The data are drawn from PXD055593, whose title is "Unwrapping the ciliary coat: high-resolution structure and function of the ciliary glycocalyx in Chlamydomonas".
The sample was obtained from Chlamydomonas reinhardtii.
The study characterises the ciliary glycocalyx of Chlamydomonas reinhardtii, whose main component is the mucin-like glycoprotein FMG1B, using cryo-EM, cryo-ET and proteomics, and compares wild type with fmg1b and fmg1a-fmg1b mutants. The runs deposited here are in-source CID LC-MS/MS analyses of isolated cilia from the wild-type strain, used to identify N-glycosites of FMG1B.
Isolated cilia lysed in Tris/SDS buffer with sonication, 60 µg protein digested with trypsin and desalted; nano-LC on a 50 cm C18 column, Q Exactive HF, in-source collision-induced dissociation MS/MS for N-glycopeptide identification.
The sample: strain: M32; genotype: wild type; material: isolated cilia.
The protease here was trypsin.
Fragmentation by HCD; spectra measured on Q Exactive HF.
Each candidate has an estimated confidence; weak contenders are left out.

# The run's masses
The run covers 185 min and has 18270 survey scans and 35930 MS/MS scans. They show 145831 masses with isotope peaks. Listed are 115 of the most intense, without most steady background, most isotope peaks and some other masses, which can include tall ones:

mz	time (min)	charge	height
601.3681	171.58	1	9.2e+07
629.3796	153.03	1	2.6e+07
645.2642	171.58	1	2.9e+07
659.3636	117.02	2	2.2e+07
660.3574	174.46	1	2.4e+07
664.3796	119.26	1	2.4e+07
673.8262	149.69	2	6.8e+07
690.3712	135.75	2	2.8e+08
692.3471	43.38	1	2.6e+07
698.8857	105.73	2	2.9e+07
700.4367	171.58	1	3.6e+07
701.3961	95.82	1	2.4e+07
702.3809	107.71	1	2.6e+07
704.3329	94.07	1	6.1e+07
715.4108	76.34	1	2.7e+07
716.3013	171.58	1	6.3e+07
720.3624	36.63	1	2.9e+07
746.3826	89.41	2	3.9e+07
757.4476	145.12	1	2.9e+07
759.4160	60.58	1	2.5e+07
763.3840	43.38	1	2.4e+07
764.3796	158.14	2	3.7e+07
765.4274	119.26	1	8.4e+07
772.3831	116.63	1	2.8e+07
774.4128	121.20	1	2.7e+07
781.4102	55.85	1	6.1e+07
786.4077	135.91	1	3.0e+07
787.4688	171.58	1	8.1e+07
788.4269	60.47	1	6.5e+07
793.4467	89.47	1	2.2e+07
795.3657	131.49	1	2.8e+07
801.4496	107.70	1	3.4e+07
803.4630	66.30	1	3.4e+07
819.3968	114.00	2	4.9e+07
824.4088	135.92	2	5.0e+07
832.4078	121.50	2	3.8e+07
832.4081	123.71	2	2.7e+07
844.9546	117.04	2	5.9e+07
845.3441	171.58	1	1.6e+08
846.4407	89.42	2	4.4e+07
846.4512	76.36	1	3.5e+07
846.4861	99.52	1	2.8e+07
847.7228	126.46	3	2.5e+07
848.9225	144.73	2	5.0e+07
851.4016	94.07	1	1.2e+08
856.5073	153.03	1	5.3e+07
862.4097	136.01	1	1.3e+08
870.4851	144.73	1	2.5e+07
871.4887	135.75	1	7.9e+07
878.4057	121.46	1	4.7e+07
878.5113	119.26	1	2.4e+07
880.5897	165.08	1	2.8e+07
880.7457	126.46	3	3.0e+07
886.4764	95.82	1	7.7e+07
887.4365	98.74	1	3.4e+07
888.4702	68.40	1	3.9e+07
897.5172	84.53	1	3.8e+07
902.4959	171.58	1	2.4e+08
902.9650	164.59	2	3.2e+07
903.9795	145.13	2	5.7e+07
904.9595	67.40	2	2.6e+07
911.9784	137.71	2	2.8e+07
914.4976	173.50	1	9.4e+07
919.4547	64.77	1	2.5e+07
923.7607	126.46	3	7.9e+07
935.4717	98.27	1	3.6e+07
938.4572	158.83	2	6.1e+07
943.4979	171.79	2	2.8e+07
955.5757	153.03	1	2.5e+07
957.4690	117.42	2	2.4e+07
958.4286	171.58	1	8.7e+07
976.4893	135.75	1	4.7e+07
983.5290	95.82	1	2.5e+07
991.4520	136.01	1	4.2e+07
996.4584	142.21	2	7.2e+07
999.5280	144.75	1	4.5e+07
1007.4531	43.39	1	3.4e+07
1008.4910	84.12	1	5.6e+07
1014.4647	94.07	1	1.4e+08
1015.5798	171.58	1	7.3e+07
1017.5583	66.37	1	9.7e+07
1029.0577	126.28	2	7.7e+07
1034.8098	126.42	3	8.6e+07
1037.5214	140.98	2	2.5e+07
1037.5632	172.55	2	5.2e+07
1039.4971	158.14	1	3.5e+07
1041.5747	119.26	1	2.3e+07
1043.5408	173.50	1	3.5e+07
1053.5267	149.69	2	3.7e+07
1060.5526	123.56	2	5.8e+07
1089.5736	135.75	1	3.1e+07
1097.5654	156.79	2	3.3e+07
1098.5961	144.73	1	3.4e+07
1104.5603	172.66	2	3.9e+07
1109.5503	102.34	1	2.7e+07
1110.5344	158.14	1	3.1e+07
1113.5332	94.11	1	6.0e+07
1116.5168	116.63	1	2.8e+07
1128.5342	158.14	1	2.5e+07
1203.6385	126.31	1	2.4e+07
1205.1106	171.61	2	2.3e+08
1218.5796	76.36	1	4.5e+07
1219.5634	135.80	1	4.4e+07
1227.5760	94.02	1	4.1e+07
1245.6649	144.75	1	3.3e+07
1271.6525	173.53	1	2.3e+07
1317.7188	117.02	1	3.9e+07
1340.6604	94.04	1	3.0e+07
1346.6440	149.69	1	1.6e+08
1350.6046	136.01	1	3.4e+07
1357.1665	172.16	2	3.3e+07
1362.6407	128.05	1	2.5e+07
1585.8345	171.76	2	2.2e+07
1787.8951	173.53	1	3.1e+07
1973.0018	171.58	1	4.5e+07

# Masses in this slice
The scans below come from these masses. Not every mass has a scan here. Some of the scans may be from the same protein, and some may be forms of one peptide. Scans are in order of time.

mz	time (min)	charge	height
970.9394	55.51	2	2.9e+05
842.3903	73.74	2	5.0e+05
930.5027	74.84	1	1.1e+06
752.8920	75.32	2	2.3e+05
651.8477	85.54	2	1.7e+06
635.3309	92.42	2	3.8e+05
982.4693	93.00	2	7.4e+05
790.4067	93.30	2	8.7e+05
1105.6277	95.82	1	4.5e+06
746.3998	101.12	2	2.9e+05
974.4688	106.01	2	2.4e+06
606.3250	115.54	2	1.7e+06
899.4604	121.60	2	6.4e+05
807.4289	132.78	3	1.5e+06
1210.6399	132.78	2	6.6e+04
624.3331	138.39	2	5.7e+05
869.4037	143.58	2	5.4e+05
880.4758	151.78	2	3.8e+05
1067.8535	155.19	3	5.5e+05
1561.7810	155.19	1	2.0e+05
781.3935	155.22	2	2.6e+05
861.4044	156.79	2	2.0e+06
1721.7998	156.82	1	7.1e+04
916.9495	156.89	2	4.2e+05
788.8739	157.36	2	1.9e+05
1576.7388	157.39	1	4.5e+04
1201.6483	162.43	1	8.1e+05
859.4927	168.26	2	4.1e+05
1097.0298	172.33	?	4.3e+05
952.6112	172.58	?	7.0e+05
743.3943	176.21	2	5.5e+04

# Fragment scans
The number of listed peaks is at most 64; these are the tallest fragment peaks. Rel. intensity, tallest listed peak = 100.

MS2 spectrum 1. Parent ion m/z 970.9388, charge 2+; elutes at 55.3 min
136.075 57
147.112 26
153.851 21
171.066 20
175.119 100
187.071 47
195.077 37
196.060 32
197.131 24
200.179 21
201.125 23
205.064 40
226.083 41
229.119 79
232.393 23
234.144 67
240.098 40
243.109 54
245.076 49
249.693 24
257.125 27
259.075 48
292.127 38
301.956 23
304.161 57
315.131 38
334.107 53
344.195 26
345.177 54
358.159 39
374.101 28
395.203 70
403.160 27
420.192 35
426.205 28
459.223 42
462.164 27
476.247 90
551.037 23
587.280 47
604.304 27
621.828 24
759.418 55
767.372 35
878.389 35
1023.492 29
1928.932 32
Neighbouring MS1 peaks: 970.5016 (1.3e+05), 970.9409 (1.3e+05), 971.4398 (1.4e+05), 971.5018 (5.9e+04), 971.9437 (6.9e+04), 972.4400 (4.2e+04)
Candidate: IDEM[Oxidation]GEQVQQYQNQSK
Confidence: 99%
Source protein: Dynein gamma chain, flagellar outer arm (ODA2, Q39575)
Matched peaks: 136.075: imm(Y), 147.112: y(1), 201.125: a(2), 229.119: b(2), 234.144: y(2), 315.131: GEQ internal, 334.107: EM[Oxidation]G internal, 344.195: y(3)-H2O, 345.177: y(3)-NH3, 358.159: b(3), 459.223: y(4)-NH3, 462.164: M[Oxidation]GEQ internal, 476.247: y(4), 587.280: y(5)-NH3, 604.304: y(5), 767.372: y(6), 878.389: y(7)-NH3, 1023.492: y(8)

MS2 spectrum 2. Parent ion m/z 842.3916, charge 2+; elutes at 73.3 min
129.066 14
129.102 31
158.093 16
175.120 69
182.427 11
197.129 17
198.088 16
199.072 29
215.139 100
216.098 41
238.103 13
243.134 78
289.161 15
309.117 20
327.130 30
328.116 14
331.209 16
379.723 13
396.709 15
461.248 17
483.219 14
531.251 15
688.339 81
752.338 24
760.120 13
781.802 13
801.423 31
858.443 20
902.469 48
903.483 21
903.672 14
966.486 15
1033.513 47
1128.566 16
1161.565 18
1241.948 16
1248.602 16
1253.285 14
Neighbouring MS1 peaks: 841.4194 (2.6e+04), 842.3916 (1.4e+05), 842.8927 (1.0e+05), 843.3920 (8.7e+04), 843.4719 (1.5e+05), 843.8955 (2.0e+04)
Candidate: LEESQMTLGSM[Oxidation]ATNR
Confidence: 90%
Source protein: Dynein gamma chain, flagellar outer arm (ODA2, Q39575)
Matched peaks: 158.093: y(1)-NH3, 175.120: y(1), 215.139: a(2), 243.134: b(2), 289.161: y(2), 461.248: y(4), 688.339: y(7)-CH4SO, 752.338: y(7), 801.423: y(8)-CH4SO, 902.469: y(9)-CH4SO, 1033.513: y(10)-CH4SO, 1161.565: y(11)-CH4SO, 1248.602: y(12)-CH4SO

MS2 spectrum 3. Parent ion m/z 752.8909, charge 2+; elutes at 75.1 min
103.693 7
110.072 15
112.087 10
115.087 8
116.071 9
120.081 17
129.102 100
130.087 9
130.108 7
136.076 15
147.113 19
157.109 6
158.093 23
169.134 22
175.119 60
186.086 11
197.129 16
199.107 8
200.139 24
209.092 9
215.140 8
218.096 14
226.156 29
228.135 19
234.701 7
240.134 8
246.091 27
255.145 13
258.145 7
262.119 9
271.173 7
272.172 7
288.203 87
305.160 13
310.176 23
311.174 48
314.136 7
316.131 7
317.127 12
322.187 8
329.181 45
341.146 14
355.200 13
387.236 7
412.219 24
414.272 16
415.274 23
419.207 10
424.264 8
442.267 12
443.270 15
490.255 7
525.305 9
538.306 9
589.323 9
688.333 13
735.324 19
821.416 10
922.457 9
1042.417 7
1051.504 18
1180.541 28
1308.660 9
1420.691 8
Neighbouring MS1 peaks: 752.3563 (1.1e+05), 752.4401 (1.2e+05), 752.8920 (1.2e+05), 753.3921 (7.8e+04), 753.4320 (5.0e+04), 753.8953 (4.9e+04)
Candidate: VPKEETTMVSDLR
Confidence: 99%
Source protein: Dynein gamma chain, flagellar outer arm (ODA2, Q39575)
Matched peaks: 112.087: imm(R-NH3), 157.109: y(1)-H2O, 158.093: y(1)-NH3, 169.134: a(2), 175.119: y(1), 197.129: b(2), 271.173: y(2)-NH3, 288.203: y(2), 490.255: y(4), 589.323: y(5), 821.416: y(7), 922.457: y(8), 1051.504: y(9), 1180.541: y(10), 1308.660: y(11)

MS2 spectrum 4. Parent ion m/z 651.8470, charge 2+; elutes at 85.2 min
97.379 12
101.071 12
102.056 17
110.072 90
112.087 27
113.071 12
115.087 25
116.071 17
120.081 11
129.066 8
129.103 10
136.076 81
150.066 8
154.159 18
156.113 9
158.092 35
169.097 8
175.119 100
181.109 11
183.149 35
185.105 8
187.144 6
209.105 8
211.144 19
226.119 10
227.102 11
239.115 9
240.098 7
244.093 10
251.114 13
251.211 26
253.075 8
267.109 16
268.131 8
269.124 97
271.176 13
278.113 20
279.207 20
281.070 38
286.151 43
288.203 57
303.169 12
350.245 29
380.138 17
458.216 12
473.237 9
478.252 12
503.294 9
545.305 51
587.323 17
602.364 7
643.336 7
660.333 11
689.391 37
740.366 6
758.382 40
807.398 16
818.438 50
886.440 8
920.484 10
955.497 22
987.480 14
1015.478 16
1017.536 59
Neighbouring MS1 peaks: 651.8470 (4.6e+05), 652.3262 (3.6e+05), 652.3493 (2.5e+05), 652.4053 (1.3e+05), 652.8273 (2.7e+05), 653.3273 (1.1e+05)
Candidate: ERPLFDQELR
Confidence: 99%
Source protein: Dynein gamma chain, flagellar outer arm (ODA2, Q39575)
Matched peaks: 101.071: imm(Q), 102.056: a(1), 112.087: imm(R-NH3), 120.081: imm(F), 158.092: y(1)-NH3, 175.119: y(1), 183.149: PL-CO internal, 211.144: PL internal, 244.093: DQ internal, 269.124: b(2)-NH3, 271.176: y(2)-NH3, 286.151: b(2), 288.203: y(2), 473.237: PLFD internal, 545.305: y(4), 587.323: y(9) 2+, 643.336: precursor-NH3 2+, 660.333: y(5), 740.366: b(6)-H2O, 758.382: b(6), 807.398: y(6), 886.440: b(7), 920.484: y(7), 1015.478: b(8), 1017.536: y(8)

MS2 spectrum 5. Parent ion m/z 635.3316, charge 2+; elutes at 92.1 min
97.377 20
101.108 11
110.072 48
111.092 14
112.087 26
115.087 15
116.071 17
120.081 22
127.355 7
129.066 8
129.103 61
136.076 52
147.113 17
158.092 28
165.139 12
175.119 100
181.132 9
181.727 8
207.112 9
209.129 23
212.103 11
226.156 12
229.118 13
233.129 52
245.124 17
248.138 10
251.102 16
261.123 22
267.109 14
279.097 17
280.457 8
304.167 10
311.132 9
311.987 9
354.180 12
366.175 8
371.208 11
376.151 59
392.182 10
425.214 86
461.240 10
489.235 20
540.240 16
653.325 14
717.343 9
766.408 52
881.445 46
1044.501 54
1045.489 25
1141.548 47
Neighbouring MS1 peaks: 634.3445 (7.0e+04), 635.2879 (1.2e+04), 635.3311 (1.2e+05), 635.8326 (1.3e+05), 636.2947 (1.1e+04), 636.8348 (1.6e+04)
Candidate: KPYDLLDYSR
Confidence: 99%
Source protein: Dynein gamma chain, flagellar outer arm (ODA2, Q39575)
Matched peaks: 101.108: a(1), 112.087: imm(R-NH3), 136.076: imm(Y), 158.092: y(1)-NH3, 175.119: y(1), 209.129: b(2)-NH3, 226.156: b(2), 229.118: DL internal, 233.129: PY-CO internal, 245.124: y(2)-NH3, 251.102: YS internal, 261.123: PY internal, 279.097: YD internal, 371.208: b(3)-H2O, 376.151: PYD internal, 392.182: YDL internal, 425.214: y(3), 489.235: PYDL internal, 540.240: y(4), 653.325: y(5), 717.343: PYDLLD internal, 766.408: y(6), 881.445: y(7), 1044.501: y(8), 1141.548: y(9)

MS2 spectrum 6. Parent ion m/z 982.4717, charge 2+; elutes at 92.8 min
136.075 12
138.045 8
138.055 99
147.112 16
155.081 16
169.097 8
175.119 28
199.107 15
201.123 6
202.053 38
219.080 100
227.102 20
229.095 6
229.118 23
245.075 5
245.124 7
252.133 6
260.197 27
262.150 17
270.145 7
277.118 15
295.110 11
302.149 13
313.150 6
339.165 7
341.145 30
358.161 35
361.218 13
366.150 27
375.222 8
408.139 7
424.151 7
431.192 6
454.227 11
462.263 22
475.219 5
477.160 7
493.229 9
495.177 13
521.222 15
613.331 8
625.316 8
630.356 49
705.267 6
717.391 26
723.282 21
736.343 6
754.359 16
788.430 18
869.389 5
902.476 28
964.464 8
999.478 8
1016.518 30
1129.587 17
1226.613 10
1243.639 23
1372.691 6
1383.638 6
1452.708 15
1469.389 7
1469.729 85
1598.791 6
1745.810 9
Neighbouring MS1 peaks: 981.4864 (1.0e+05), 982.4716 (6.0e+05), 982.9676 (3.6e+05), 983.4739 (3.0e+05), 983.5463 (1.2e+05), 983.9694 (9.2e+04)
Candidate: AM[Oxidation]FEPENLNNASPATVSR
Confidence: 99%
Source protein: Dynein gamma chain, flagellar outer arm (ODA2, Q39575)
Matched peaks: 155.081: b(2)-CH4SO, 169.097: PA internal, 175.119: y(1), 199.107: EP-CO internal, 201.123: TV internal, 219.080: b(2), 227.102: EP internal, 229.095: NN internal, 245.124: y(2)-NH3, 252.133: PAT-H2O internal, 262.150: y(2), 270.145: PAT internal, 277.118: FE internal, 295.110: M[Oxidation]F internal, 302.149: b(3)-CH4SO, 341.145: PEN internal, 361.218: y(3), 366.150: b(3), 424.151: M[Oxidation]FE internal, 431.192: b(4)-CH4SO, 454.227: PENL internal, 462.263: y(4), 613.331: y(6)-NH3, 630.356: y(6), 717.391: y(7), 788.430: y(8), 902.476: y(9), 999.478: y(10)-NH3, 1016.518: y(10), 1129.587: y(11), 1226.613: y(12)-NH3, 1243.639: y(12), 1372.691: y(13), 1452.708: y(14)-NH3, 1469.729: y(14), 1598.791: y(15)

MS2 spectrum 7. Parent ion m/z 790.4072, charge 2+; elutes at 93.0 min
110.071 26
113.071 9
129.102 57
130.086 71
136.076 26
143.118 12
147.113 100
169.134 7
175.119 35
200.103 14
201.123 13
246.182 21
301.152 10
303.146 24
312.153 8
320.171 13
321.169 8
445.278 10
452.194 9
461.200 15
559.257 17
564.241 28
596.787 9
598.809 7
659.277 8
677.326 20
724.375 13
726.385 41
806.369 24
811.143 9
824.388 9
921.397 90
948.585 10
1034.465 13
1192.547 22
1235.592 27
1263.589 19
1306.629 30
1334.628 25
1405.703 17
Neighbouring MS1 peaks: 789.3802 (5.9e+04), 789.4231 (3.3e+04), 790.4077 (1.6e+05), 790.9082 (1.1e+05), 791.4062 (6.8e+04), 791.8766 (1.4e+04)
Candidate: YREDIEDLTGAAVK
Confidence: 99%
Source protein: Dynein gamma chain, flagellar outer arm (ODA2, Q39575)
Matched peaks: 129.102: y(1)-H2O, 130.086: y(1)-NH3, 136.076: imm(Y), 147.113: y(1), 200.103: GAA internal, 246.182: y(2), 301.152: TGAA internal, 303.146: b(2)-NH3, 320.171: b(2), 445.278: y(5), 452.194: b(7)-H2O 2+, 461.200: b(7) 2+, 559.257: b(9)-H2O 2+, 564.241: b(4), 677.326: b(5), 806.369: b(6), 921.397: b(7), 1192.547: b(10), 1235.592: a(11), 1263.589: b(11), 1306.629: a(12), 1334.628: b(12)

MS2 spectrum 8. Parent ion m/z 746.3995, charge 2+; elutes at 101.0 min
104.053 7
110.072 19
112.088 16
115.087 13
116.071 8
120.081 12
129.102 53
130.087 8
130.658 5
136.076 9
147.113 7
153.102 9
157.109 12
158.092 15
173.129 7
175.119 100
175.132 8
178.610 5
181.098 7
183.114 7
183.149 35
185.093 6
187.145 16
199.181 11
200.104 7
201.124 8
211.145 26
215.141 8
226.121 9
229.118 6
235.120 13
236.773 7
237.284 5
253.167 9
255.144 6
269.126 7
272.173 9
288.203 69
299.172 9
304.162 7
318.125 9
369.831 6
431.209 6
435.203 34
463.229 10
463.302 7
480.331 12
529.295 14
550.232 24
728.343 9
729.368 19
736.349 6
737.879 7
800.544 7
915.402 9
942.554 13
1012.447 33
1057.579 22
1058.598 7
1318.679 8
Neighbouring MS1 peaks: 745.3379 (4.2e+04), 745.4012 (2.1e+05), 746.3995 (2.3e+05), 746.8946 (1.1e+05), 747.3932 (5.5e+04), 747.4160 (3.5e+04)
Candidate: PLLRPHLDDMER
Confidence: 99%
Source protein: Dynein gamma chain, flagellar outer arm (ODA2, Q39575)
Matched peaks: 104.053: imm(M), 110.072: imm(H), 112.088: imm(R-NH3), 157.109: y(1)-H2O, 158.092: y(1)-NH3, 175.119: y(1), 183.149: a(2), 201.124: LD-CO internal, 211.145: b(2), 229.118: LD internal, 235.120: PH internal, 304.162: y(2), 435.203: y(3), 463.229: PHLD internal, 463.302: b(4)-NH3, 480.331: b(4), 529.295: b(9) 2+, 550.232: y(4), 737.879: precursor-NH3 2+, 915.402: y(7), 942.554: b(8), 1012.447: y(8), 1057.579: b(9)

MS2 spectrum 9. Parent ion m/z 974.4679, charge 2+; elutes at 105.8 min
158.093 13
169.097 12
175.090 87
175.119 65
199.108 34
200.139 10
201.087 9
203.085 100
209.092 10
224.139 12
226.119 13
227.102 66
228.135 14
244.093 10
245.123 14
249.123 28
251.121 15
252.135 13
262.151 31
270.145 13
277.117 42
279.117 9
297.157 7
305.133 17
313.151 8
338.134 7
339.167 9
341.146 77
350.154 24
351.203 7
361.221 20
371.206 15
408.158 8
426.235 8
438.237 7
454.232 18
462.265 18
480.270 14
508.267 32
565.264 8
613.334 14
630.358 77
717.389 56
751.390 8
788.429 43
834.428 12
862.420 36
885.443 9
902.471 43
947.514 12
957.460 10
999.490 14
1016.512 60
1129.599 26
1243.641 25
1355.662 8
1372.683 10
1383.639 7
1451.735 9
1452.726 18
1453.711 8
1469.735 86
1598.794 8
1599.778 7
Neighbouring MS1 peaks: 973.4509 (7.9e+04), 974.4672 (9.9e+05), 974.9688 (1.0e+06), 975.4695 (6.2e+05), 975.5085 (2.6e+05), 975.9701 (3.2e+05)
Against scan 6, the neutral mass is about 16.01 Da lighter. Recurring here: that scan's y(7), y(8), y(9), y(10), y(11), y(12), y(13) and y(14).
Candidate: AMFEPENLNNASPATVSR
Confidence: 99%
Source protein: Dynein gamma chain, flagellar outer arm (ODA2, Q39575)
Matched peaks: 158.093: y(1)-NH3, 169.097: PA internal, 175.090: a(2), 175.119: y(1), 199.108: EP-CO internal, 200.139: NL-CO internal, 203.085: b(2), 209.092: EP-H2O internal, 227.102: EP internal, 228.135: NL internal, 244.093: EN internal, 245.123: y(2)-NH3, 249.123: FE-CO internal, 251.121: MF-CO internal, 252.135: PAT-H2O internal, 262.151: y(2), 270.145: PAT internal, 277.117: FE internal, 279.117: MF internal, 341.146: PEN internal, 350.154: b(3), 361.221: y(3), 408.158: MFE internal, 454.232: PENL internal, 462.265: y(4), 613.334: y(6)-NH3, 630.358: y(6), 717.389: y(7), 788.429: y(8), 885.443: y(9)-NH3, 902.471: y(9), 999.490: y(10)-NH3, 1016.512: y(10), 1129.599: y(11), 1243.641: y(12), 1355.662: y(13)-NH3, 1372.683: y(13), 1451.735: y(14)-H2O, 1469.735: y(14)

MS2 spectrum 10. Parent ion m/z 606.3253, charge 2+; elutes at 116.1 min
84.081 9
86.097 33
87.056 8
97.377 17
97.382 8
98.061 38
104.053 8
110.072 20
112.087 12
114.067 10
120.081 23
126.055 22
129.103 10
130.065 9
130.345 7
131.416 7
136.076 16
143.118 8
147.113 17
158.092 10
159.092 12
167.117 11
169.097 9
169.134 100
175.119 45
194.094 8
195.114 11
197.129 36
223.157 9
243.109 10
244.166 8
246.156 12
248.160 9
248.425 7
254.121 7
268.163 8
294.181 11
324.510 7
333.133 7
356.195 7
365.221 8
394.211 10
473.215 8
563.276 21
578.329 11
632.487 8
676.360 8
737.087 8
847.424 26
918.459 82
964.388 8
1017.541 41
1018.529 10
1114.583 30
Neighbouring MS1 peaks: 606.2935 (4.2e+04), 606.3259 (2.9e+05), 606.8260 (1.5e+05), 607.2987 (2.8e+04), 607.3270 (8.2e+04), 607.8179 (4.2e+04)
Candidate: PPVAGNIMWAR
Confidence: 99%
Source protein: Dynein gamma chain, flagellar outer arm (ODA2, Q39575)
Matched peaks: 86.097: imm(L/I), 87.056: imm(N), 104.053: imm(M), 112.087: imm(R-NH3), 158.092: y(1)-NH3, 159.092: imm(W), 167.117: a(2), 169.134: PV-CO internal, 175.119: y(1), 195.114: b(2), 197.129: PV internal, 243.109: AGN internal, 246.156: y(2), 268.163: PVA internal, 294.181: b(3), 356.195: AGNI internal, 365.221: b(4), 563.276: y(4), 676.360: y(5), 847.424: y(7), 918.459: y(8), 1114.583: y(10)

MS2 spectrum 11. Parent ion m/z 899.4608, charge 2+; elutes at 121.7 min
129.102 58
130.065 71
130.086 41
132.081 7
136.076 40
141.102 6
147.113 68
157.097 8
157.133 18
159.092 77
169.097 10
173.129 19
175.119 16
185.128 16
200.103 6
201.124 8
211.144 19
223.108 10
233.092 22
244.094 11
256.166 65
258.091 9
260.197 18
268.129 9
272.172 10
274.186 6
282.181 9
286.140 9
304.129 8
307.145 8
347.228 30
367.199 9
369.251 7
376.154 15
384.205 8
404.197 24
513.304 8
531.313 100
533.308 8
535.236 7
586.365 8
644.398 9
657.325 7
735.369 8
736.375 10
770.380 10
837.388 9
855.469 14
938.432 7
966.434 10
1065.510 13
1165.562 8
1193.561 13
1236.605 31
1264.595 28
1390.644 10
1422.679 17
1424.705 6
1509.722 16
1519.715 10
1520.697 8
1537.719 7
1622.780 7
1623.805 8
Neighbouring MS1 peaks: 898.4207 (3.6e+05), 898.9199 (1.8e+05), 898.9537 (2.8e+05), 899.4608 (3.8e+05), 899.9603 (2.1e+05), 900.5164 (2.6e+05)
Candidate: YSAPFRDEVQAWSIK with an M+1 precursor
Confidence: 99%
Source protein: Dynein gamma chain, flagellar outer arm (ODA2, Q39575)
Matched peaks: 129.102: y(1)-H2O, 130.086: y(1)-NH3, 136.076: imm(Y), 147.113: y(1), 159.092: imm(W), 223.108: a(2), 233.092: b(2)-H2O, 260.197: y(2), 304.129: b(3)-H2O, 347.228: y(3), 533.308: y(4), 837.388: b(7), 938.432: a(8), 966.434: b(8), 1065.510: b(9), 1165.562: a(10), 1193.561: b(10), 1236.605: a(11), 1264.595: b(11), 1509.722: a(13), 1537.719: b(13)

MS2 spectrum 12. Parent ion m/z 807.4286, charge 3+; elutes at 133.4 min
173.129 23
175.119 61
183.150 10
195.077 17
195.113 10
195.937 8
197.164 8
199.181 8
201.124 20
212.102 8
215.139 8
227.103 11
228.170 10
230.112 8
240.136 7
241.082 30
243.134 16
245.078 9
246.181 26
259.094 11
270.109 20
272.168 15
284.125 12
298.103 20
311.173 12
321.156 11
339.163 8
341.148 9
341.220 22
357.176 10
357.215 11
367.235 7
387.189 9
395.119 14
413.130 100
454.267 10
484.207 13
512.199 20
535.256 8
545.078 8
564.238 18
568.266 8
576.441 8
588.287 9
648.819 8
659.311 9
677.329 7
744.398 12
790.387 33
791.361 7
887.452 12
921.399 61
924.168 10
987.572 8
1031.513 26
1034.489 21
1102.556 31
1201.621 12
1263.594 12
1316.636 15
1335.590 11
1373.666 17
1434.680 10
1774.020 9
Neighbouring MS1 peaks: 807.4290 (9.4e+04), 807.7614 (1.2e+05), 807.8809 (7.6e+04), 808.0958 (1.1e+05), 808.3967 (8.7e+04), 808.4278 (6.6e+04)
Compared with scan 7, the neutral mass is about 840.46 Da heavier. Recurring here: that scan's b(4), b(5), b(7), b(11) and y(2). Shifted by that mass: that scan's y(1) to 987.572 (y(8) here).
Candidate: YREDIEDLTGAAVKEEIIEVK
Confidence: 90%
Source protein: Dynein gamma chain, flagellar outer arm (ODA2, Q39575)
Matched peaks: 228.170: y(2)-H2O, 246.181: y(2), 339.163: b(5) 2+, 357.215: y(3)-H2O, 564.238: b(4), 568.266: b(9) 2+, 659.311: b(5)-H2O, 677.329: b(5), 921.399: b(7), 987.572: y(8), 1034.489: b(8), 1263.594: b(11), 1316.636: b(12)-H2O

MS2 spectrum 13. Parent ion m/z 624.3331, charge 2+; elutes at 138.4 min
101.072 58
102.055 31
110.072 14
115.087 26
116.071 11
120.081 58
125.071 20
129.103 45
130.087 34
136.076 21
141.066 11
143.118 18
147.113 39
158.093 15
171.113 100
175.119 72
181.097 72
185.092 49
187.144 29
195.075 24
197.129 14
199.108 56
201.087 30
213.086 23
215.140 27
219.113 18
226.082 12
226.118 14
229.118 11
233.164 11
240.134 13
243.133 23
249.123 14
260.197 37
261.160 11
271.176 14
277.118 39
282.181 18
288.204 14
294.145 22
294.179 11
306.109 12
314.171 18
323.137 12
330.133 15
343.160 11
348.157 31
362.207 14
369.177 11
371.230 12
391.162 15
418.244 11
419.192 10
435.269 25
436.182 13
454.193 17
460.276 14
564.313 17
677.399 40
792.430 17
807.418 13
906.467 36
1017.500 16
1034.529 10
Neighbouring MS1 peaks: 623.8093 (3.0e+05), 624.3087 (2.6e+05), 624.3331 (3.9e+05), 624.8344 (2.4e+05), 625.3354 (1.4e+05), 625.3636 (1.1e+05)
Candidate: PTLEAFEAELK
Confidence: 99%
Source protein: Dynein gamma chain, flagellar outer arm (ODA2, Q39575)
Matched peaks: 102.055: imm(E), 120.081: imm(F), 129.103: y(1)-H2O, 130.087: y(1)-NH3, 147.113: y(1), 171.113: a(2), 181.097: b(2)-H2O, 199.108: b(2), 260.197: y(2), 294.179: b(3)-H2O, 314.171: LEA internal, 348.157: EAF internal, 371.230: y(3)-H2O, 419.192: AFEA internal, 460.276: y(4), 807.418: y(7)

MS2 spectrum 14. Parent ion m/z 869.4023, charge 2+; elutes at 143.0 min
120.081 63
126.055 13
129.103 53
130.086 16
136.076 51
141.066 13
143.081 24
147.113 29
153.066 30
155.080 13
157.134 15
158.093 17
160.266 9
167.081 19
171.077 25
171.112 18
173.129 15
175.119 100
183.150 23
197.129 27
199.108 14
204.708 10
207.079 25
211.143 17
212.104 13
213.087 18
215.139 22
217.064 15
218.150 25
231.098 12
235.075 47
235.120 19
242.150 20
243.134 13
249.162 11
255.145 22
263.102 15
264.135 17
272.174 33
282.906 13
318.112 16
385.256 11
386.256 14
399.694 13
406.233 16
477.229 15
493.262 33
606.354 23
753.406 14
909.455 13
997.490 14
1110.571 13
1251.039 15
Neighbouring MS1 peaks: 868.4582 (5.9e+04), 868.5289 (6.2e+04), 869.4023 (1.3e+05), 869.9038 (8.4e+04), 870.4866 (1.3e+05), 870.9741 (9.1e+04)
Candidate: M[Oxidation]STEYLEDFLSSTAK
Confidence: 99%
Source protein: Dynein gamma chain, flagellar outer arm (ODA2, Q39575)
Matched peaks: 120.081: imm(F), 129.103: y(1)-H2O, 130.086: y(1)-NH3, 136.076: imm(Y), 147.113: y(1), 171.077: b(2)-CH4SO, 207.079: a(2), 217.064: b(2)-H2O, 218.150: y(2), 235.075: b(2), 318.112: b(3)-H2O, 406.233: y(4), 493.262: y(5), 997.490: y(9), 1110.571: y(10)

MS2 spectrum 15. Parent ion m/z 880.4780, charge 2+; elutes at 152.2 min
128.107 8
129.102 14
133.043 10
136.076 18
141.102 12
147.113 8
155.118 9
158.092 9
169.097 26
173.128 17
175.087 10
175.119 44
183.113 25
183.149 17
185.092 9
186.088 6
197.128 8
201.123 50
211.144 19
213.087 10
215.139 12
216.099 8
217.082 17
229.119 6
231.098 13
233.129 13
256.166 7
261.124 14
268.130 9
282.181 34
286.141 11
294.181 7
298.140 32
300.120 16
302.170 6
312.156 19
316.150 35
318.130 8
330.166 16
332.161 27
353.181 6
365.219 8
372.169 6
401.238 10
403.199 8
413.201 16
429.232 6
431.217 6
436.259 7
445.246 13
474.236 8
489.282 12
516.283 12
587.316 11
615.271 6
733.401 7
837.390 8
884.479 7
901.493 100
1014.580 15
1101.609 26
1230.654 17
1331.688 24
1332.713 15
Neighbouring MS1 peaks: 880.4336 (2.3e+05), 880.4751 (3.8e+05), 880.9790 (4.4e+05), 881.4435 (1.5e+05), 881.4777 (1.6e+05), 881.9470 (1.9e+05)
Candidate: VTDITESLPALMTNVR
Confidence: 90%
Source protein: Dynein gamma chain, flagellar outer arm (ODA2, Q39575)
Matched peaks: 141.102: PA-CO internal, 158.092: y(1)-NH3, 169.097: PA internal, 173.128: a(2), 175.119: y(1), 183.113: b(2)-H2O, 183.149: LP-CO internal, 197.128: IT-H2O internal, 201.123: b(2), 211.144: LP internal, 213.087: TE-H2O internal, 215.139: IT internal, 216.099: TN internal, 217.082: TD internal, 229.119: DI internal, 231.098: TE internal, 282.181: LPA internal, 298.140: b(3)-H2O, 300.120: TES-H2O internal, 312.156: TDI-H2O internal, 316.150: b(3), 318.130: TES internal, 330.166: TDI internal, 401.238: a(4), 429.232: b(4), 431.217: TDIT internal, 489.282: y(4), 733.401: y(6), 884.479: y(8)-NH3, 901.493: y(8), 1014.580: y(9), 1101.609: y(10), 1230.654: y(11), 1331.688: y(12)

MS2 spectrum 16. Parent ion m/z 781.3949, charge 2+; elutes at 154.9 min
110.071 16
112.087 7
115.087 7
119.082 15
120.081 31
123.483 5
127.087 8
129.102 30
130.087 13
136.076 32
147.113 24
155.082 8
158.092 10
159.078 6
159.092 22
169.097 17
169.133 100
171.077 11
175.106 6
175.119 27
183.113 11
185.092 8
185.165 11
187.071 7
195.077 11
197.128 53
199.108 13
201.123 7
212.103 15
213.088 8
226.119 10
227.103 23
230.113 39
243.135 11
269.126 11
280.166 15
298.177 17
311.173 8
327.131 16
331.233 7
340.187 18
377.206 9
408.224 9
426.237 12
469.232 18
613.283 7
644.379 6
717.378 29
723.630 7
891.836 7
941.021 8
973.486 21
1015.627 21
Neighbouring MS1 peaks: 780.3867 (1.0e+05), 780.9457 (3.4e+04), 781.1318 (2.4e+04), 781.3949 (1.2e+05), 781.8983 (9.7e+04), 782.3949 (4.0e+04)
Candidate: PVTQYPELEQTEK
Confidence: 99%
Source protein: Dynein gamma chain, flagellar outer arm (ODA2, Q39575)
Matched peaks: 129.102: y(1)-H2O, 130.087: y(1)-NH3, 136.076: imm(Y), 147.113: y(1), 169.133: a(2), 197.128: b(2), 280.166: b(3)-H2O, 298.177: b(3), 340.187: PEL internal, 377.206: y(3), 408.224: b(4)-H2O, 426.237: b(4), 469.232: PELE internal, 973.486: y(8)

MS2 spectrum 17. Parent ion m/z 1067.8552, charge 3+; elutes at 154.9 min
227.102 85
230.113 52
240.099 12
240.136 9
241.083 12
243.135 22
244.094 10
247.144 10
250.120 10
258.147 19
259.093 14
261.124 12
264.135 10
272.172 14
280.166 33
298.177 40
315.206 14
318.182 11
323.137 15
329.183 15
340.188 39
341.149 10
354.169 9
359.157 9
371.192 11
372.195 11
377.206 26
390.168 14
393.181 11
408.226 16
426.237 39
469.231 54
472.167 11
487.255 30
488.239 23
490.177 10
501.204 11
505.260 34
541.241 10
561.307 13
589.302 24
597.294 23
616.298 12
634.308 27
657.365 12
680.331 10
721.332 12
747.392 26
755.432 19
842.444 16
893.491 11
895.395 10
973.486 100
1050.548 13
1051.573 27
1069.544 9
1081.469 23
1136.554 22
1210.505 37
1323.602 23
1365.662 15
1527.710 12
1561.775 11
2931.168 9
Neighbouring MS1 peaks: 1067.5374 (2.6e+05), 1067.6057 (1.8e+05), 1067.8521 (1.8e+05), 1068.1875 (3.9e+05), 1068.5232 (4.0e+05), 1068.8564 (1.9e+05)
Candidate: KWENYSSGEELFGLPVTQYPELEQTEK
Confidence: 99%
Source protein: Dynein gamma chain, flagellar outer arm (ODA2, Q39575)
Matched peaks: 258.147: y(2)-H2O, 280.166: PVT-H2O internal, 298.177: PVT internal, 318.182: LFG internal, 329.183: VTQ internal, 340.188: PEL internal, 341.149: EQT-H2O internal, 359.157: EQT internal, 371.192: LEQ internal, 377.206: y(3), 390.168: YPE internal, 393.181: TQY internal, 426.237: PVTQ internal, 469.231: PELE internal, 487.255: y(8) 2+, 488.239: y(4)-NH3, 505.260: y(4), 541.241: b(9) 2+, 589.302: PVTQY internal, 597.294: PELEQ internal, 616.298: y(5)-H2O, 634.308: y(5), 721.332: b(5), 747.392: y(6), 895.395: b(7), 973.486: y(8), 1081.469: b(9), 1136.554: y(9), 1210.505: b(10), 1323.602: b(11), 1365.662: y(11), 1527.710: b(13), 1561.775: y(13)

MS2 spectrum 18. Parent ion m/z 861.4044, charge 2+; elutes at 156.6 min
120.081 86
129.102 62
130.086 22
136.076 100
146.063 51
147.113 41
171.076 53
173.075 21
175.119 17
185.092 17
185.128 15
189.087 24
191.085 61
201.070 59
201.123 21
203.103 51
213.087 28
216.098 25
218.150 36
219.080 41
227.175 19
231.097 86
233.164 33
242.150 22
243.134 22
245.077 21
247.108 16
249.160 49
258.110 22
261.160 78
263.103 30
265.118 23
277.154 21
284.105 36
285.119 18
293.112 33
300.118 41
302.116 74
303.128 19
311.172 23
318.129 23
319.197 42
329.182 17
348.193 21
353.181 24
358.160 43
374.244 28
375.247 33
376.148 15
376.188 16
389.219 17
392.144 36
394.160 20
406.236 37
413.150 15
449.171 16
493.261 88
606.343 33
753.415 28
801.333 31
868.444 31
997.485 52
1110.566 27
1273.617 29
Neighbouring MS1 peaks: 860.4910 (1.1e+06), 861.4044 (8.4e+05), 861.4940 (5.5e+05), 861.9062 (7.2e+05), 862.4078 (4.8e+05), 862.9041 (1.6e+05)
Against scan 14, this peptide measures about 16.00 Da lighter. The peaks in common include scan 14's y(1), y(2), y(5), y(9) and y(10). Shifted by that mass: that scan's b(2) to 219.080.
Candidate: MSTEYLEDFLSSTAK
Confidence: 99%
Source protein: Dynein gamma chain, flagellar outer arm (ODA2, Q39575)
Matched peaks: 120.081: imm(F), 129.102: y(1)-H2O, 130.086: y(1)-NH3, 136.076: imm(Y), 147.113: y(1), 171.076: ST-H2O internal, 189.087: ST internal, 191.085: a(2), 201.070: b(2)-H2O, 201.123: y(2)-NH3, 203.103: TE-CO internal, 213.087: TE-H2O internal, 218.150: y(2), 219.080: b(2), 231.097: TE internal, 233.164: FL-CO internal, 243.134: LE internal, 245.077: ED internal, 249.160: YL-CO internal, 261.160: FL internal, 263.103: DF internal, 265.118: EY-CO internal, 277.154: YL internal, 293.112: EY internal, 300.118: STE-H2O internal, 302.116: b(3)-H2O, 318.129: STE internal, 319.197: y(3), 348.193: FLS internal, 358.160: LED internal, 376.148: TEY-H2O internal, 376.188: DFL internal, 392.144: EDF internal, 394.160: TEY internal, 449.171: b(4), 493.261: y(5), 606.343: y(6), 753.415: y(7), 868.444: y(8), 997.485: y(9), 1110.566: y(10), 1273.617: y(11)

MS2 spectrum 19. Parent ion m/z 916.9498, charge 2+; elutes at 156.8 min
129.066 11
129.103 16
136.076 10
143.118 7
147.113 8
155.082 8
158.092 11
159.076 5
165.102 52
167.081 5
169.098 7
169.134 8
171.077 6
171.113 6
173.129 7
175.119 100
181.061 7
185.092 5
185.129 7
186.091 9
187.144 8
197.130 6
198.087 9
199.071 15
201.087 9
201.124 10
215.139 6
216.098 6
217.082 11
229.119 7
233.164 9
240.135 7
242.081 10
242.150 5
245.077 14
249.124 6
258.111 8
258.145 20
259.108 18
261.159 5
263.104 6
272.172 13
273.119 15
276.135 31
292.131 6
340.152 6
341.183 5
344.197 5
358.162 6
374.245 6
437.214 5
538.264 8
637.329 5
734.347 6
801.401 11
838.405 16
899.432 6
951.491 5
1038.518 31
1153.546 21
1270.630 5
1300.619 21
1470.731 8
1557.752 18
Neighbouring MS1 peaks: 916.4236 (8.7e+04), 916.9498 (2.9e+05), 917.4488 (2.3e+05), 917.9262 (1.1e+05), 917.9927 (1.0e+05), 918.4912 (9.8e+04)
Candidate: FQSGLFDSLSNVTFDR
Confidence: 99%
Source protein: Dynein gamma chain, flagellar outer arm (ODA2, Q39575)
Matched peaks: 143.118: GL-CO internal, 158.092: y(1)-NH3, 171.113: GL internal, 173.129: SL-CO internal, 175.119: y(1), 198.087: QS-H2O internal, 201.124: SL internal, 216.098: QS internal, 233.164: LF-CO internal, 240.135: SGL-H2O internal, 249.124: TF internal, 258.145: SGL internal, 259.108: b(2)-NH3, 261.159: LF internal, 263.104: FD internal, 273.119: y(2)-NH3, 276.135: b(2), 437.214: y(3), 538.264: y(4), 637.329: y(5), 734.347: y(6)-NH3, 838.405: y(7), 951.491: y(8), 1038.518: y(9), 1153.546: y(10), 1300.619: y(11), 1470.731: y(13), 1557.752: y(14)

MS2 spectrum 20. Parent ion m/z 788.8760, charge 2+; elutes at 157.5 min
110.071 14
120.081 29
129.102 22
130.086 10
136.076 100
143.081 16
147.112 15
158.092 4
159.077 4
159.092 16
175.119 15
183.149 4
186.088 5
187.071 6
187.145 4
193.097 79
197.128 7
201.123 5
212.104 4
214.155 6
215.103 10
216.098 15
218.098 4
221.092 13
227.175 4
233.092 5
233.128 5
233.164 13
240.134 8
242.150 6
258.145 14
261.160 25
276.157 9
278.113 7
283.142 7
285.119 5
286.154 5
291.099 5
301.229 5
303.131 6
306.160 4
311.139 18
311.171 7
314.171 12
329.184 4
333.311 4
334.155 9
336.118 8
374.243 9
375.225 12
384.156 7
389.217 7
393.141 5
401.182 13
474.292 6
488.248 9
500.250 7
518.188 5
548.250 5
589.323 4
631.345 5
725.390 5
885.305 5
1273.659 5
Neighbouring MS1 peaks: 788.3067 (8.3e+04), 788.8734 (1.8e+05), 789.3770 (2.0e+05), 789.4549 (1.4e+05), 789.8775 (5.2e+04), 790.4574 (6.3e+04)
Candidate: GYGDYFWVDVVEK
Confidence: 99%
Source protein: Dynein gamma chain, flagellar outer arm (ODA2, Q39575)
Matched peaks: 120.081: imm(F), 129.102: y(1)-H2O, 130.086: y(1)-NH3, 136.076: imm(Y), 147.112: y(1), 159.092: imm(W), 193.097: a(2), 215.103: VD internal, 221.092: b(2), 258.145: y(2)-H2O, 276.157: y(2), 278.113: b(3), 283.142: YF-CO internal, 286.154: WV internal, 306.160: FW-CO internal, 311.139: YF internal, 314.171: VDV internal, 334.155: FW internal, 336.118: YGD internal, 375.225: y(3), 393.141: b(4), 401.182: WVD internal, 474.292: y(4), 500.250: WVDV internal, 548.250: FWVD internal, 589.323: y(5)

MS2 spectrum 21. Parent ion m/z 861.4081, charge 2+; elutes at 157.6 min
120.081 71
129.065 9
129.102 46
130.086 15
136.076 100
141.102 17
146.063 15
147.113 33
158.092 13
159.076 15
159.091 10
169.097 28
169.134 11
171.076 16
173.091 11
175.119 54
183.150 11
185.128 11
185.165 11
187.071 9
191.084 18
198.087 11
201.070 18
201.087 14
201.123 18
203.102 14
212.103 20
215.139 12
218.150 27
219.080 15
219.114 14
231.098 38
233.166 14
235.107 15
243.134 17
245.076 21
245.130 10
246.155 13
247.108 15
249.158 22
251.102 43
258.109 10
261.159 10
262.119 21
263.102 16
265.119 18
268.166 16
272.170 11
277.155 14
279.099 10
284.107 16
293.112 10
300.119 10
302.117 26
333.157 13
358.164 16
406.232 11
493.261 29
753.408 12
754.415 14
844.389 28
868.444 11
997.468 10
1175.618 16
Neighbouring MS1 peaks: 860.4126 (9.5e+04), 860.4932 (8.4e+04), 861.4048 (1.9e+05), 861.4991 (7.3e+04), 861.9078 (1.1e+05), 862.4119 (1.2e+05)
Same precursor as scan 18. The peaks in common include that scan's b(2), y(1), y(2), y(5), y(7), y(8) and y(9).
Candidate: MSTEYLEDFLSSTAK
Confidence: 99%
Source protein: Dynein gamma chain, flagellar outer arm (ODA2, Q39575)
Matched peaks: 120.081: imm(F), 129.102: y(1)-H2O, 130.086: y(1)-NH3, 136.076: imm(Y), 147.113: y(1), 191.084: a(2), 201.070: b(2)-H2O, 201.123: y(2)-NH3, 218.150: y(2), 219.080: b(2), 302.117: b(3)-H2O, 358.164: LED internal, 406.232: y(4), 493.261: y(5), 753.408: y(7), 868.444: y(8), 997.468: y(9)

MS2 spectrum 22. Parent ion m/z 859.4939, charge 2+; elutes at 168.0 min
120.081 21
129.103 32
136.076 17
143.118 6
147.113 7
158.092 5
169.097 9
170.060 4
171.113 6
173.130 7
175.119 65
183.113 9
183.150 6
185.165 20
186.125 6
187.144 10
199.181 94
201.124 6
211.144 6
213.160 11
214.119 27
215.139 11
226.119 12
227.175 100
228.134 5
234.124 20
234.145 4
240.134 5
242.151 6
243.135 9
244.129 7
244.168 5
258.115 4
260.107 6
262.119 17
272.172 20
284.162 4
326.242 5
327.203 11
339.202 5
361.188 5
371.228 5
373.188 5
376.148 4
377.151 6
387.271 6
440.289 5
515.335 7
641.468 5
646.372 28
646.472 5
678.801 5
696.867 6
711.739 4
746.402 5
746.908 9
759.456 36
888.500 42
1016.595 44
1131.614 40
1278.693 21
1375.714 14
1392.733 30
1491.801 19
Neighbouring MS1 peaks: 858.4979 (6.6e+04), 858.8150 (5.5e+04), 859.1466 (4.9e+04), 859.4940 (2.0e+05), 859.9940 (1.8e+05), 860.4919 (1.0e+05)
Candidate: ILVNFDKEIMQLVR
Confidence: 99%
Source protein: Dynein gamma chain, flagellar outer arm (ODA2, Q39575)
Matched peaks: 120.081: imm(F), 158.092: y(1)-NH3, 175.119: y(1), 185.165: LV-CO internal, 186.125: VN-CO internal, 199.181: a(2), 213.160: LV internal, 214.119: VN internal, 215.139: EI-CO internal, 227.175: b(2), 234.124: NF-CO internal, 242.151: QL internal, 243.135: EI internal, 244.129: DK internal, 260.107: MQ internal, 262.119: NF internal, 326.242: b(3), 327.203: LVN internal, 361.188: VNF internal, 371.228: KEI internal, 373.188: IMQ internal, 387.271: y(3), 440.289: b(4), 515.335: y(4), 646.372: y(5), 696.867: y(11) 2+, 746.402: y(12) 2+, 746.908: y(12) 2+ isotope, 759.456: y(6), 888.500: y(7), 1016.595: y(8), 1131.614: y(9), 1278.693: y(10), 1375.714: y(11)-NH3, 1392.733: y(11), 1491.801: y(12)

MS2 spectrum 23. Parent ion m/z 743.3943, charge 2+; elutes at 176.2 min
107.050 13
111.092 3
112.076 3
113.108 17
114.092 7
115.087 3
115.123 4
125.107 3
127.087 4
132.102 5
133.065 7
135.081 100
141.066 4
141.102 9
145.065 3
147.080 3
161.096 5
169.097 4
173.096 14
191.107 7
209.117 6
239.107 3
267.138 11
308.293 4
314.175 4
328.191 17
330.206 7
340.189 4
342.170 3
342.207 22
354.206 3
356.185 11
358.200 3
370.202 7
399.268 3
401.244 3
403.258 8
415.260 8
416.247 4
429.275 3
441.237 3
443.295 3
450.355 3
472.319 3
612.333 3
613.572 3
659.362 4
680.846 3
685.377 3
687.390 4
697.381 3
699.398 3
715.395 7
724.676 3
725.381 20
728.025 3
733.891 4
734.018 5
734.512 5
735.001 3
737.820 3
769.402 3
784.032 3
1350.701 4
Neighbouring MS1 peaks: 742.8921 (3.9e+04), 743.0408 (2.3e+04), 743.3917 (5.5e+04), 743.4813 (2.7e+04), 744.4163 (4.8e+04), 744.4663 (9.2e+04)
Candidate: unknown

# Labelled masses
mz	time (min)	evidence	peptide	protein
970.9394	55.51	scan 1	IDEM[Oxidation]GEQVQQYQNQSK	ODA2
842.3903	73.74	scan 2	LEESQMTLGSM[Oxidation]ATNR	ODA2
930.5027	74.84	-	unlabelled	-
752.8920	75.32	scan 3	VPKEETTMVSDLR	ODA2
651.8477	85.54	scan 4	ERPLFDQELR	ODA2
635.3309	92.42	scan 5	KPYDLLDYSR	ODA2
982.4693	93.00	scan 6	AM[Oxidation]FEPENLNNASPATVSR	ODA2
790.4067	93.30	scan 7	YREDIEDLTGAAVK	ODA2
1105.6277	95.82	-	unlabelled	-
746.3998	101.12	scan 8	PLLRPHLDDMER	ODA2
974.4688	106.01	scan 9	AMFEPENLNNASPATVSR	ODA2
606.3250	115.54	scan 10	PPVAGNIMWAR	ODA2
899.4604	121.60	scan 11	YSAPFRDEVQAWSIK with an M+1 precursor	ODA2
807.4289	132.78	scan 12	YREDIEDLTGAAVKEEIIEVK	ODA2
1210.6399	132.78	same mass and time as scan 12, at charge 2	YREDIEDLTGAAVKEEIIEVK	ODA2
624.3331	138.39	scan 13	PTLEAFEAELK	ODA2
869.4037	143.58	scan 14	M[Oxidation]STEYLEDFLSSTAK	ODA2
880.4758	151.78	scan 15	VTDITESLPALMTNVR	ODA2
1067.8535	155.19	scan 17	KWENYSSGEELFGLPVTQYPELEQTEK	ODA2
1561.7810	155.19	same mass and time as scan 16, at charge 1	PVTQYPELEQTEK	ODA2
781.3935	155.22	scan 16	PVTQYPELEQTEK	ODA2
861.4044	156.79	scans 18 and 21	MSTEYLEDFLSSTAK	ODA2
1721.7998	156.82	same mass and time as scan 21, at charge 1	MSTEYLEDFLSSTAK	ODA2
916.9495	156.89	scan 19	FQSGLFDSLSNVTFDR	ODA2
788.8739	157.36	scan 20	GYGDYFWVDVVEK	ODA2
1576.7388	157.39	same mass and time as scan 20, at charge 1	GYGDYFWVDVVEK	ODA2
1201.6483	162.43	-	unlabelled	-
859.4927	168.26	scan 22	ILVNFDKEIMQLVR	ODA2
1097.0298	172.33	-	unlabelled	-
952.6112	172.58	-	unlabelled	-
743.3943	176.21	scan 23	unlabelled	-

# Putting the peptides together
- Scans 1, 2, 3, 4, 5, 6, 7, 8, 9, 10, 11, 12, 13, 14, 15, 16, 17, 18, 19, 20, 21 and 22: 19 peptides of Dynein gamma chain, flagellar outer arm (ODA2, Q39575). These scans cover residues 140-154, 312-327, 469-478, 572-582, 656-669, 721-732, 1005-1015, 1131-1143, 1220-1246, 1267-1295, 1367-1387, 1425-1454, 1581-1596, 2211-2228 and 2336-2345 of its 4485 residues.